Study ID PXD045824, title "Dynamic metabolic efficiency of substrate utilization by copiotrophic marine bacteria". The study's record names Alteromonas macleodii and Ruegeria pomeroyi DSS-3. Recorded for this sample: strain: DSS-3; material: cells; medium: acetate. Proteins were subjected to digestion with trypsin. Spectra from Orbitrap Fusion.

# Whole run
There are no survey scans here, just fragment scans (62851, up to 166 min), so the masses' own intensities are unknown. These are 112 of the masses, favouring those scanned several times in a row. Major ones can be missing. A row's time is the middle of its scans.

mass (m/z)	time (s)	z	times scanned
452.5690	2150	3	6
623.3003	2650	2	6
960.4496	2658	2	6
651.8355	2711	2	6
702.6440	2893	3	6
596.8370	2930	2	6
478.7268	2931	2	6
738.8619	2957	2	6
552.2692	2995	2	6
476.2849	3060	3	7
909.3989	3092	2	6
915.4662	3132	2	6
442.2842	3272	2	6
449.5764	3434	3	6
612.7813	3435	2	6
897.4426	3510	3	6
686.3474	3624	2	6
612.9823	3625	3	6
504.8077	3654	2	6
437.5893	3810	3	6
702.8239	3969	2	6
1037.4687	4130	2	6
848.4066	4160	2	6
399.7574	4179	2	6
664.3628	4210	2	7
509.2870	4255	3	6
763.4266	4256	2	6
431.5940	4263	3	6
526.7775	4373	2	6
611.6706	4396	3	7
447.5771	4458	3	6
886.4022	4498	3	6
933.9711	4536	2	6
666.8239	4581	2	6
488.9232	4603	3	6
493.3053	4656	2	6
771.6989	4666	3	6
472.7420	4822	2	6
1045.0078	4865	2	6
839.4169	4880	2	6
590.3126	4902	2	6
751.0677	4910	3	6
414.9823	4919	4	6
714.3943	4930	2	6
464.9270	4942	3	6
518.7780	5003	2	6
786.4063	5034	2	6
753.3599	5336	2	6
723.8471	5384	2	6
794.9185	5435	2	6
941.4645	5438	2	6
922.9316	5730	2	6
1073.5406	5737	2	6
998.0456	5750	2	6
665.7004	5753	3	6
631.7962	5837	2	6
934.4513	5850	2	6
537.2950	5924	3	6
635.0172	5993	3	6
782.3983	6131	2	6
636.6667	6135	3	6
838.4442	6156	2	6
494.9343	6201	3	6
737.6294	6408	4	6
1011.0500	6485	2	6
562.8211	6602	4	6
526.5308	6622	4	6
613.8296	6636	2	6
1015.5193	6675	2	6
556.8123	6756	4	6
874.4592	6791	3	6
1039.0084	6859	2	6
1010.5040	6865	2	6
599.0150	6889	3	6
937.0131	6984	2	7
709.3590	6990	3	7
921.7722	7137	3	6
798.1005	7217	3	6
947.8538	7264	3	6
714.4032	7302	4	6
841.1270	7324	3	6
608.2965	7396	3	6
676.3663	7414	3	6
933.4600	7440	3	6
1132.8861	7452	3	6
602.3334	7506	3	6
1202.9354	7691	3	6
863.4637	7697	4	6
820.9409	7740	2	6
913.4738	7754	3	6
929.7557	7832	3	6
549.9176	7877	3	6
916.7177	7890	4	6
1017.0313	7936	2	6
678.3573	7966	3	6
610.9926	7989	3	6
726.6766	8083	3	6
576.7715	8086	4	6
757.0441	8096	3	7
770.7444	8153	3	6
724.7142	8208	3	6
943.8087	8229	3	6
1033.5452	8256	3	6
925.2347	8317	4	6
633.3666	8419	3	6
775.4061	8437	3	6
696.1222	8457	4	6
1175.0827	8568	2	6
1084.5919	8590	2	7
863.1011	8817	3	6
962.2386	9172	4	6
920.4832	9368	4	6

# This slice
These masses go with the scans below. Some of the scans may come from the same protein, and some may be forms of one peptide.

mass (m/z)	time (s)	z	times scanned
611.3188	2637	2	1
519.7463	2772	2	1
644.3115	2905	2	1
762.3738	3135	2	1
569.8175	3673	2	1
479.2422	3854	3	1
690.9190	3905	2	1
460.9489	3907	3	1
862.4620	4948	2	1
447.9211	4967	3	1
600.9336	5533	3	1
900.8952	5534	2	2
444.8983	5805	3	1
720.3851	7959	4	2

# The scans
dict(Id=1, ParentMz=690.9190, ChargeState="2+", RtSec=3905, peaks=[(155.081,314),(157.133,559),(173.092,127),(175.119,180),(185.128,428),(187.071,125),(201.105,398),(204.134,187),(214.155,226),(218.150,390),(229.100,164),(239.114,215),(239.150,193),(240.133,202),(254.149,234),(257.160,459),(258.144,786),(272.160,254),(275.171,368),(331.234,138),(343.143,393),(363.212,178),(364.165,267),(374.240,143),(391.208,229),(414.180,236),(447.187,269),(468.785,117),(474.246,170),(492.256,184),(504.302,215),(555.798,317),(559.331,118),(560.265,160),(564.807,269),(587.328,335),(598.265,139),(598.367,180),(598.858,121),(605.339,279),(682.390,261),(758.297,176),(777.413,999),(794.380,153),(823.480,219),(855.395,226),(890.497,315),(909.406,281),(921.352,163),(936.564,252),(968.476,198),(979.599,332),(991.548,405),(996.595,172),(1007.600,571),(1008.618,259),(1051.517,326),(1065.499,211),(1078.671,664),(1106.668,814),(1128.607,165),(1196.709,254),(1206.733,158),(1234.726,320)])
Candidate peptides: {"ALSIGRPIQAVQK": 0.99}
Identified fragments: 275.171 [y2], 374.240 [y3], 996.595 [y9], 1196.709 [y11], 598.858 [y11++], 185.128 [b2], 272.160 [b3], 598.367 [b6], 936.564 [b9], 468.785 [b9++], 1007.600 [b10], 504.302 [b10++], 1106.668 [b11], 1234.726 [b12], 257.160 [y2-H2O], 258.144 [y2-NH3], 254.149 [b3-H2O], 157.133 [a2], 979.599 [a10], 1078.671 [a11], 1206.733 [a12]
Probable second peptide in the scan: GPVHTIPYGEIAK (2+), giving 155.081 [b2], 218.150 [y2], 331.234 [y3], 391.208 [b4], 492.256 [b5], 605.339 [b6], 777.413 [y7], 890.497 [y8], 991.548 [y9], 1051.517 [b10], 1128.607 [y10]

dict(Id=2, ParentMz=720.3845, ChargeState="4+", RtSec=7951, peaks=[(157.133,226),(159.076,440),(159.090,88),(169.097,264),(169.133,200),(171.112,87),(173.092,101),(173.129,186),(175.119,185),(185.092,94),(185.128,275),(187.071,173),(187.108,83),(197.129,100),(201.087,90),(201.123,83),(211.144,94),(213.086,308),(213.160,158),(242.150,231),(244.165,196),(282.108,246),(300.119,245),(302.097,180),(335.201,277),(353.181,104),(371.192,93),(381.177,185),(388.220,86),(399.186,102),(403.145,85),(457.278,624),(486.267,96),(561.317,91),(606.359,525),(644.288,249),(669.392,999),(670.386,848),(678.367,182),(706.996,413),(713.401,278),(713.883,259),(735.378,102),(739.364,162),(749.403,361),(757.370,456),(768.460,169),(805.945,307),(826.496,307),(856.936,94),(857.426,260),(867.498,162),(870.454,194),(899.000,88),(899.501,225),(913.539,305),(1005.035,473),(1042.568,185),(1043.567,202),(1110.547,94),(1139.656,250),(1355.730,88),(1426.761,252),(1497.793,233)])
Candidate peptides: {"ATDDIQLIPDSVLAASEAELLARPNQK": 0.99}
Identified fragments: 486.267 [y4], 713.401 [y6], 826.496 [y7], 1139.656 [y10], 1355.730 [y12], 678.367 [y12++], 1426.761 [y13], 713.883 [y13++], 1497.793 [y14], 749.403 [y14++], 805.945 [y15++], 899.000 [y17++], 1005.035 [y19++], 173.092 [b2], 403.145 [b4], 644.288 [b6], 757.370 [b7], 870.454 [b8], 561.317 [y10-H2O++], 739.364 [b7-H2O], 282.108 [internal PDS-H2O], 300.119 [internal PDS], 399.186 [internal PDSV]

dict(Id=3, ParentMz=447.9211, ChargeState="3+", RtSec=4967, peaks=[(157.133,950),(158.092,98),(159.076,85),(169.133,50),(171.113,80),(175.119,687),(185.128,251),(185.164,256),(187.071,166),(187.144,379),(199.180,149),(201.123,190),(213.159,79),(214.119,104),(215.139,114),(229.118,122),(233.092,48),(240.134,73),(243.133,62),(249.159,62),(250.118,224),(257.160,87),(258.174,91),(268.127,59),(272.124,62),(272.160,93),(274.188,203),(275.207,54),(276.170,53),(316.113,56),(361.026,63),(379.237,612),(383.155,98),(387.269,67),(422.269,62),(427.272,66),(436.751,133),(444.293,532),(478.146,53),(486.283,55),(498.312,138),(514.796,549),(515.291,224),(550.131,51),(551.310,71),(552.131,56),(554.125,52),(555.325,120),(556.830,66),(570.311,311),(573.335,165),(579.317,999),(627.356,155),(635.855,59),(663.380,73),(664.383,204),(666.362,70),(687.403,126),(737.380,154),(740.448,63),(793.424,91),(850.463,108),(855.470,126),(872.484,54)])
Candidate peptides: {"AIEGVDLEALRR": 0.99}
Identified fragments: 175.119 [y1], 258.174 [y4++], 379.237 [y6++], 436.751 [y7++], 486.283 [y8++], 514.796 [y9++], 579.317 [y10++], 635.855 [y11++], 185.128 [b2], 158.092 [y1-NH3], 427.272 [y3-NH3], 498.312 [y4-NH3], 627.356 [y5-NH3], 740.448 [y6-NH3], 855.470 [y7-NH3], 570.311 [y10-H2O++], 157.133 [a2], 159.076 [internal EG-CO], 187.071 [internal EG], 201.123 [internal DL-CO], 215.139 [internal IE-CO], 229.118 [internal DL], 243.133 [internal IE], 272.124 [internal GVD]

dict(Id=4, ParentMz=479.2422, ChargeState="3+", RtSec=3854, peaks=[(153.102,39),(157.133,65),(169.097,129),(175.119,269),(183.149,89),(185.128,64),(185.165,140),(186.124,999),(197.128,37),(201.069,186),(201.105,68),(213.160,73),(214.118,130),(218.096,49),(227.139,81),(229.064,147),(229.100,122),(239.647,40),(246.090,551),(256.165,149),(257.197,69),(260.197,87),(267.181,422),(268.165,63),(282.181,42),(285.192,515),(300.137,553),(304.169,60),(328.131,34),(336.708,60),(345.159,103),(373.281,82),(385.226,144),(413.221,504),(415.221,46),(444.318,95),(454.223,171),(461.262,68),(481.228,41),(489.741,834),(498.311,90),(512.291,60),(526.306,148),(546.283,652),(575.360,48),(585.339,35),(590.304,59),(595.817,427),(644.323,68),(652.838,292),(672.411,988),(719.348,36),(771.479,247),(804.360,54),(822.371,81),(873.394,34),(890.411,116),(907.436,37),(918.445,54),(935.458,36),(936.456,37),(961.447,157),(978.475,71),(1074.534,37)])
Candidate peptides: {"MNVIAGNEEFRR": 0.99}
Identified fragments: 175.119 [y1], 239.647 [y3++], 304.169 [y4++], 907.436 [y7], 454.223 [y7++], 978.475 [y8], 489.741 [y8++], 546.283 [y9++], 595.817 [y10++], 652.838 [y11++], 246.090 [b2], 345.159 [b3], 461.262 [y3-NH3], 590.304 [y4-NH3], 719.348 [y5-NH3], 890.411 [y7-NH3], 961.447 [y8-NH3], 481.228 [y8-NH3++], 1074.534 [y9-NH3], 644.323 [y11-NH3++], 229.064 [b2-NH3], 328.131 [b3-NH3], 218.096 [a2]
Probable second peptide in the scan: GKVPMALLK (2+), giving 186.124 [b2], 260.197 [y2], 285.192 [b3], 373.281 [y3], 444.318 [y4], 575.360 [y5], 672.411 [y6], 771.479 [y7]

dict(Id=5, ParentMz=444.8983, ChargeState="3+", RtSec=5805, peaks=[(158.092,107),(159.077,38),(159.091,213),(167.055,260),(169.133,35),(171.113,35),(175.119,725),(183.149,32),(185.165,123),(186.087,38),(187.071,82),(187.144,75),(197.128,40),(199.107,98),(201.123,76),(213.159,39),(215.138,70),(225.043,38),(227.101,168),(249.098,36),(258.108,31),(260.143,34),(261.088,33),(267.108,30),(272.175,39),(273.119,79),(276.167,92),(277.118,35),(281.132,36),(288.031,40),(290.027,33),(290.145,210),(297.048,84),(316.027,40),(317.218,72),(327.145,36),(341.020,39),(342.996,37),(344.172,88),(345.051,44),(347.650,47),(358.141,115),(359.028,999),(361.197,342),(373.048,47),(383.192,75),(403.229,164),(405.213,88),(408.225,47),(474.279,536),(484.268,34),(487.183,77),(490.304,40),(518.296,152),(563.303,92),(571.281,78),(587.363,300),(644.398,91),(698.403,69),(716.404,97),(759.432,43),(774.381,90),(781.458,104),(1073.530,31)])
Candidate peptides: {"MKPEMELLWR": 0.99}
Identified fragments: 175.119 [y1], 361.197 [y2], 474.279 [y3], 587.363 [y4], 716.404 [y5], 1073.530 [y8], 260.143 [b2], 158.092 [y1-NH3], 344.172 [y2-NH3], 698.403 [y5-H2O], 571.281 [b9-NH3++], 358.141 [internal PEM], 487.183 [internal PEME], 159.091 [immonium W]

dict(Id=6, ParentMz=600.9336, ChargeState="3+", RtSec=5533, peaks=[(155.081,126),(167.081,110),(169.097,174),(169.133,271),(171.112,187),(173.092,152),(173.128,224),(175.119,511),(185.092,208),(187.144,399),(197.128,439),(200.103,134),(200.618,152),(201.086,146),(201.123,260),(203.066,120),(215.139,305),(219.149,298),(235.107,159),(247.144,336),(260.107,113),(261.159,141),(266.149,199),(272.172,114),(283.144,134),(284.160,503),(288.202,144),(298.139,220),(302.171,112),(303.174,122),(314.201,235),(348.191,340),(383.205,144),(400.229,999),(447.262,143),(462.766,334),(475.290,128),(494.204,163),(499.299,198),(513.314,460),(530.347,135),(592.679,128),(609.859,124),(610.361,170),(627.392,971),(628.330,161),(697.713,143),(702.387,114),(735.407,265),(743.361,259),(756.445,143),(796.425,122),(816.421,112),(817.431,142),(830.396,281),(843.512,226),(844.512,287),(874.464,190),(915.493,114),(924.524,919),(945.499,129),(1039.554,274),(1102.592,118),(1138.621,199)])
Candidate peptides: {"FSMQFGSDASDDLPQR": 0.99}
Identified fragments: 175.119 [y1], 303.174 [y2], 400.229 [y3], 200.618 [y3++], 513.314 [y4], 628.330 [y5], 743.361 [y6], 830.396 [y7], 235.107 [b2], 494.204 [b4], 383.205 [y3-NH3]

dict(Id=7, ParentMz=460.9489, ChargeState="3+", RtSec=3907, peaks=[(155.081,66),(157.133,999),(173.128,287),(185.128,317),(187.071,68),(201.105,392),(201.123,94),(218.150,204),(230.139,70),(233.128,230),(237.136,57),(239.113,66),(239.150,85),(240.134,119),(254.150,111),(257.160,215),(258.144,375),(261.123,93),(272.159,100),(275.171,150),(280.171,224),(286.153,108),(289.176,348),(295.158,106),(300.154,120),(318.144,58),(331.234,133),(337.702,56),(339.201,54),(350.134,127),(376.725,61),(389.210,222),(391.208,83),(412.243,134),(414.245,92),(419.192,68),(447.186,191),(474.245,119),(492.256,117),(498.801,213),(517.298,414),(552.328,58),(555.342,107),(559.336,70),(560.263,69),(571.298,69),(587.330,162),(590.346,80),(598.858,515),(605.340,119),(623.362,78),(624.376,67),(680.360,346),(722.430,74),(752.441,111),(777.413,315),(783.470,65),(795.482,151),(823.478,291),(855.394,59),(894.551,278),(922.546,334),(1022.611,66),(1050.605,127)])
The same neutral mass as scan 1, in a different charge state and at about the same time. Shared peaks include scan 1's b2, b3, y2 and y11++.
Candidate peptides: {"ALSIGRPIQAVQK": 0.85, "ALSIGRPQIAVQK": 0.05}
Identified fragments (best match): 275.171 [y2], 783.470 [y7], 498.801 [y9++], 555.342 [y10++], 598.858 [y11++], 185.128 [b2], 272.159 [b3], 257.160 [y2-H2O], 258.144 [y2-NH3], 922.546 [y8-NH3], 590.346 [y11-NH3++], 254.150 [b3-H2O], 157.133 [a2], 339.201 [internal PIQ], 414.245 [internal SIGR]
Probable second peptide in the scan: GPVHTIPYGEIAK (3+), giving 155.081 [b2], 218.150 [y2], 331.234 [y3], 391.208 [b4], 492.256 [b5], 517.298 [y5], 605.340 [b6], 680.360 [y6], 777.413 [y7]

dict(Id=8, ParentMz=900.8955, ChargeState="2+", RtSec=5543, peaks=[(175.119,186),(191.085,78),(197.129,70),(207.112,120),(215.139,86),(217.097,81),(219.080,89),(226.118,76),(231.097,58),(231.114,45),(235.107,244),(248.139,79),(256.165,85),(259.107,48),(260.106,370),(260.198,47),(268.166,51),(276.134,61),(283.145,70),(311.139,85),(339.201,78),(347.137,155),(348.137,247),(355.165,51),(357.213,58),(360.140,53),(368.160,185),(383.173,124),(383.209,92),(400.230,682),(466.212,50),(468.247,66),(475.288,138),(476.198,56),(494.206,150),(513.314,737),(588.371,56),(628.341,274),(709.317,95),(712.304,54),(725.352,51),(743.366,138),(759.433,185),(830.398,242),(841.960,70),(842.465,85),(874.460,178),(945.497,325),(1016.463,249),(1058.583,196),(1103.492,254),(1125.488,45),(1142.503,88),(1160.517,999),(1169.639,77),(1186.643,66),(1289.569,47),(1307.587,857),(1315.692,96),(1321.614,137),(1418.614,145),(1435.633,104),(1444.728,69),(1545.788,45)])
Same neutral mass as scan 6, at another charge and at about the same time. The peaks in common include scan 6's b2, b4, y1, y3, y4, y5, y6 and y7.
Candidate peptides: {"FSMQFGSDASDDLPQR": 0.99}
Identified fragments: 175.119 [y1], 400.230 [y3], 513.314 [y4], 628.341 [y5], 743.366 [y6], 830.398 [y7], 1016.463 [y9], 1103.492 [y10], 1160.517 [y11], 1307.587 [y12], 1435.633 [y13], 235.107 [b2], 494.206 [b4], 725.352 [y6-H2O], 1142.503 [y11-H2O], 1289.569 [y12-H2O], 1418.614 [y13-NH3], 709.317 [y13-H2O++], 217.097 [b2-H2O], 348.137 [b3-H2O], 476.198 [b4-H2O], 207.112 [a2], 466.212 [a4], 191.085 [internal SM-CO], 219.080 [internal SM], 226.118 [internal PQ], 248.139 [internal QF-CO], 260.106 [internal MQ], 276.134 [internal QF], 339.201 [internal LPQ], 347.137 [internal SMQ]

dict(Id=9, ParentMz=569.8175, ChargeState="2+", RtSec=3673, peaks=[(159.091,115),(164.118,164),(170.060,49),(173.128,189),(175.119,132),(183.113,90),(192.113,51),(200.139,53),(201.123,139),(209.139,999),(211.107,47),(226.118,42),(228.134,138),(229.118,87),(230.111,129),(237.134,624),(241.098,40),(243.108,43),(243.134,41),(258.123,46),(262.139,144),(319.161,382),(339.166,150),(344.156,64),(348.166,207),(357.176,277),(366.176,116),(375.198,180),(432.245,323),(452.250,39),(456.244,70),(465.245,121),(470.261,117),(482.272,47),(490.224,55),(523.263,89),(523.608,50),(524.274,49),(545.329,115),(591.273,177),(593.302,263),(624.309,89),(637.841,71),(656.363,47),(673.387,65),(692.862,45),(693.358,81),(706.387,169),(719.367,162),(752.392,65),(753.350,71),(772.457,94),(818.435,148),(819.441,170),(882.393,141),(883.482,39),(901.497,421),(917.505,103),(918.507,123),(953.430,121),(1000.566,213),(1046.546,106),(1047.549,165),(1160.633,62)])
Candidate peptides: {"HVEVQILGDK at M+1": 0.90}
Identified fragments: 262.139 [y2], 319.161 [y3], 432.245 [y4], 545.329 [y5], 673.387 [y6], 772.457 [y7], 901.497 [y8], 1000.566 [y9], 237.134 [b2], 366.176 [b3], 465.245 [b4], 593.302 [b5], 706.387 [b6], 656.363 [y6-NH3], 883.482 [y8-H2O], 348.166 [b3-H2O], 209.139 [a2], 200.139 [internal VQ-CO], 211.107 [internal VE-H2O], 228.134 [internal VQ], 229.118 [internal VE], 339.166 [internal EVQ-H2O], 357.176 [internal EVQ], 456.244 [internal VEVQ], 470.261 [internal EVQI]
Probable second peptide in the scan: VTTQNLEVVKTDAER (3+), giving 175.119 [y1], 201.123 [b2], 375.198 [y3], 490.224 [y4], 591.273 [y5], 719.367 [y6], 818.435 [y7], 917.505 [y8], 1046.546 [y9]

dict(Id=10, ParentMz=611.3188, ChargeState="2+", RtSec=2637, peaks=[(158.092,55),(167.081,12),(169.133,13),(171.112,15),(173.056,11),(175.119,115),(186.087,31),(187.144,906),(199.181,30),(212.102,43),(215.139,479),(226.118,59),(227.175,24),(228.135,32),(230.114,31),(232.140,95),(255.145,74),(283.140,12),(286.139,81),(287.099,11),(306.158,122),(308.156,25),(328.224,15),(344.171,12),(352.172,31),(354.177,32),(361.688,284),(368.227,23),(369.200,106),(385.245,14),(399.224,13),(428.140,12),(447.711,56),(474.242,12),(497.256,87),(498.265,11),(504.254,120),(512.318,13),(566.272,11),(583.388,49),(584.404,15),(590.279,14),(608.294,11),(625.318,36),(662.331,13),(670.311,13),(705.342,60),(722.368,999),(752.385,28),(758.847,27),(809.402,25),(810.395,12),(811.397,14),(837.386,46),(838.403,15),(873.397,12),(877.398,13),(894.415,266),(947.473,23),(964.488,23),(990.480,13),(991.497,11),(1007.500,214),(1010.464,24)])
Candidate peptides: {"TLLGDPQQHGR": 0.99}
Identified fragments: 175.119 [y1], 232.140 [y2], 369.200 [y3], 497.256 [y4], 625.318 [y5], 722.368 [y6], 361.688 [y6++], 894.415 [y8], 447.711 [y8++], 1007.500 [y9], 504.254 [y9++], 215.139 [b2], 328.224 [b3], 385.245 [b4], 158.092 [y1-NH3], 352.172 [y3-NH3], 608.294 [y5-NH3], 705.342 [y6-NH3], 990.480 [y9-NH3], 187.144 [a2], 171.112 [internal LG], 173.056 [internal GD], 199.181 [internal LL-CO], 226.118 [internal PQ], 227.175 [internal LL], 286.139 [internal LGD], 354.177 [internal PQQ], 399.224 [internal LLGD]

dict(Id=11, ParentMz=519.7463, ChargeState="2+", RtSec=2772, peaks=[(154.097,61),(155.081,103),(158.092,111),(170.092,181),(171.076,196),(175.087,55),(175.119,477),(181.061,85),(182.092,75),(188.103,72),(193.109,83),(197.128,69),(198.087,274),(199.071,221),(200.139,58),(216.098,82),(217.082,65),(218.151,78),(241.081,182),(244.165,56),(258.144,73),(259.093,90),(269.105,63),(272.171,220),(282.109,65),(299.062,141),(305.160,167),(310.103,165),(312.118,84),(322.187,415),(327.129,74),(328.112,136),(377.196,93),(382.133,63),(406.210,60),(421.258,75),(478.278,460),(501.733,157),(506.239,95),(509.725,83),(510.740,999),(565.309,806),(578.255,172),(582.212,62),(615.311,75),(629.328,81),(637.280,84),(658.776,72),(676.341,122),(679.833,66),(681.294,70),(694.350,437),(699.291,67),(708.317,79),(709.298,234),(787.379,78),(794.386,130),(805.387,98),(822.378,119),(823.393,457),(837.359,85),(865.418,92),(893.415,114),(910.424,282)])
Candidate peptides: {"QSEESGVFR": 0.99}
Identified fragments: 175.119 [y1], 322.187 [y2], 421.258 [y3], 478.278 [y4], 565.309 [y5], 694.350 [y6], 823.393 [y7], 910.424 [y8], 216.098 [b2], 158.092 [y1-NH3], 305.160 [y2-NH3], 676.341 [y6-H2O], 805.387 [y7-H2O], 198.087 [b2-H2O], 199.071 [b2-NH3], 327.129 [b3-H2O], 328.112 [b3-NH3], 699.291 [b7-H2O], 188.103 [a2], 510.740 [precursor-H2O++], 217.082 [internal SE], 241.081 [internal EE-H2O], 259.093 [internal EE]

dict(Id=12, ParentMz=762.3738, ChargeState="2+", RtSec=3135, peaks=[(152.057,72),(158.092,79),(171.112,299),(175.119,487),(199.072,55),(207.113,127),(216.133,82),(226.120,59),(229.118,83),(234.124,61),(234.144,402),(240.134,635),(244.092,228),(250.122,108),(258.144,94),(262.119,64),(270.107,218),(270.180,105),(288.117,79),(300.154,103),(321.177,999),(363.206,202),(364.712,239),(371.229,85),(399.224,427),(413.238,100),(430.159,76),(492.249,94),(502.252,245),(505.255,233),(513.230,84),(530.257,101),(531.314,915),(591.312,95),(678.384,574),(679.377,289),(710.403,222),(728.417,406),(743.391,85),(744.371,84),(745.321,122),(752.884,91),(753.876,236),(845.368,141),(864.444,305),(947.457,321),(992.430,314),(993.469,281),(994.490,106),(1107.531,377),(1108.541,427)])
Candidate peptides: {"ASEKNEADFPISSK at M+1": 0.99}
Identified fragments: 234.144 [y2], 321.177 [y3], 531.314 [y5], 678.384 [y6], 864.444 [y8], 1107.531 [y10], 288.117 [b3], 530.257 [b5], 845.368 [b8], 992.430 [b9], 216.133 [y2-H2O], 270.107 [b3-H2O], 513.230 [b5-NH3], 430.159 [internal NEAD], 1108.541 [y10 iso1]

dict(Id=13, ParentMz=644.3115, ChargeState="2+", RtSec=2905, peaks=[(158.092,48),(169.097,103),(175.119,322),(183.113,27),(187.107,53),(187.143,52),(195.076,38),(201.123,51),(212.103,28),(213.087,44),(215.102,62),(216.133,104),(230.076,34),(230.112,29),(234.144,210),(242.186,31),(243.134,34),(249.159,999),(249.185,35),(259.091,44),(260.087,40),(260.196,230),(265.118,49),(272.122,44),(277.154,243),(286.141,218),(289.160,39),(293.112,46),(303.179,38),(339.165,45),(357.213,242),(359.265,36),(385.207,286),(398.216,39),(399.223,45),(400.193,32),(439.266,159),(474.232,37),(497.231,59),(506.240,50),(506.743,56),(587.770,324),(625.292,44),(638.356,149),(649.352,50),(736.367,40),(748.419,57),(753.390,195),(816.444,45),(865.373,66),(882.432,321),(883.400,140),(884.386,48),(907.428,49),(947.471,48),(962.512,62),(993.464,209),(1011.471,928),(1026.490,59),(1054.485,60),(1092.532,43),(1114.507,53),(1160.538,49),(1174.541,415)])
Candidate peptides: {"LYEEDRTFSK": 0.99}
Identified fragments: 234.144 [y2], 638.356 [y5], 753.390 [y6], 882.432 [y7], 1011.471 [y8], 506.240 [y8++], 1174.541 [y9], 587.770 [y9++], 277.154 [b2], 1054.485 [b8], 216.133 [y2-H2O], 736.367 [y6-NH3], 993.464 [y8-H2O], 497.231 [y8-H2O++], 249.159 [a2], 1026.490 [a8], 259.091 [internal EE], 265.118 [internal YE-CO], 293.112 [internal YE], 506.743 [y8++ iso1]

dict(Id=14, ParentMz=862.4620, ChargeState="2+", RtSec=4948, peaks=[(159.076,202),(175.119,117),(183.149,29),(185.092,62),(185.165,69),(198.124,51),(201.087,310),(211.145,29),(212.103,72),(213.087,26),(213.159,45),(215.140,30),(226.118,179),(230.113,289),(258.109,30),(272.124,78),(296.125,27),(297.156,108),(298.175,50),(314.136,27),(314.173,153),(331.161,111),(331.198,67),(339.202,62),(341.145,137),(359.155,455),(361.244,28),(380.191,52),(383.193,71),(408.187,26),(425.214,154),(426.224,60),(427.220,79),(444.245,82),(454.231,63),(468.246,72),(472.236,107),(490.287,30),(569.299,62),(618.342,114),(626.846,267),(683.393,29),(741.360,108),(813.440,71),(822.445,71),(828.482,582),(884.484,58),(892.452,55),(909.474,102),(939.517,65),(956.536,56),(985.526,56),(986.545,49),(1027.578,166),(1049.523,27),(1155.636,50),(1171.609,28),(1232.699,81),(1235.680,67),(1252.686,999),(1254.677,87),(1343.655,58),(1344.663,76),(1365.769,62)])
Candidate peptides: {"SAAELPQAQPLQETLK": 0.99}
Identified fragments: 361.244 [y3], 490.287 [y4], 618.342 [y5], 828.482 [y7], 956.536 [y8], 1027.578 [y9], 1155.636 [y10], 1252.686 [y11], 626.846 [y11++], 1365.769 [y12], 683.393 [y12++], 159.076 [b2], 230.113 [b3], 359.155 [b4], 472.236 [b5], 939.517 [y8-NH3], 212.103 [b3-H2O], 341.145 [b4-H2O], 454.231 [b5-H2O], 331.161 [a4], 444.245 [a5], 183.149 [internal LP-CO], 198.124 [internal PQ-CO], 201.087 [internal AE], 211.145 [internal LP], 215.140 [internal TL], 226.118 [internal PQ], 258.109 [internal QE], 272.124 [internal AAE], 297.156 [internal PQA], 314.173 [internal AEL], 339.202 [internal LPQ], 425.214 [internal PQAQ], 468.246 [internal ELPQ]
Probable second peptide in the scan: LEHGDWTAPALVEER (2+), giving 175.119 [y1], 380.191 [b3], 813.440 [y7], 884.484 [y8], 985.526 [y9], 1171.609 [y10], 1343.655 [y12]

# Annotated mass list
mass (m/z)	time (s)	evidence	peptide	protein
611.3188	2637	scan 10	TLLGDPQQHGR	Transcriptional regulator, LuxR family (Q5LLJ9)
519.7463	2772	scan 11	QSEESGVFR	Transcriptional regulator, LuxR family (Q5LLJ9)
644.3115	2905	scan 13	LYEEDRTFSK	SMODS and SLOG-associating 2TM effector domain-containing protein (A0A850LJM4)
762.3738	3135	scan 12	ASEKNEADFPISSK at M+1	SMODS and SLOG-associating 2TM effector domain-containing protein (A0A850LJM4)
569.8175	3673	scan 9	HVEVQILGDK at M+1	pyc
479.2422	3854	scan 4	MNVIAGNEEFRR	Transcriptional regulator, LuxR family (Q5LLJ9)
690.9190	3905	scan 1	ALSIGRPIQAVQK	Transcriptional regulator, LuxR family (Q5LLJ9)
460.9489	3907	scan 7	ALSIGRPIQAVQK	Transcriptional regulator, LuxR family (Q5LLJ9)
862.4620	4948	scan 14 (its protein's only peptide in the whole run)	SAAELPQAQPLQETLK	YdhG-like domain-containing protein (Q5LMS7) (rests on one peptide)
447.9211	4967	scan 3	AIEGVDLEALRR	SMODS and SLOG-associating 2TM effector domain-containing protein (A0A850LJM4)
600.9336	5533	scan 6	FSMQFGSDASDDLPQR	Transcriptional regulator, LuxR family (Q5LLJ9)
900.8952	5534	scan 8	FSMQFGSDASDDLPQR	Transcriptional regulator, LuxR family (Q5LLJ9)
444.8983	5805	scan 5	MKPEMELLWR	SMODS and SLOG-associating 2TM effector domain-containing protein (A0A850LJM4)
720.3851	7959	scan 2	ATDDIQLIPDSVLAASEAELLARPNQK	Transcriptional regulator, LuxR family (Q5LLJ9)

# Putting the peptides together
- Scans 1, 2, 4, 6, 7, 8, 10 and 11: 6 peptides of Transcriptional regulator, LuxR family (SPOA0038, Q5LLJ9). These scans cover residues 92-118, 143-158, 172-184, 207-227 and 247-257 of its 391 residues.
- Scans 3, 5, 12 and 13: 4 peptides of SMODS and SLOG-associating 2TM effector domain-containing protein (HW564_12305, A0A850LJM4). These scans cover residues 1-20, 96-107 and 109-122 of its 148 residues.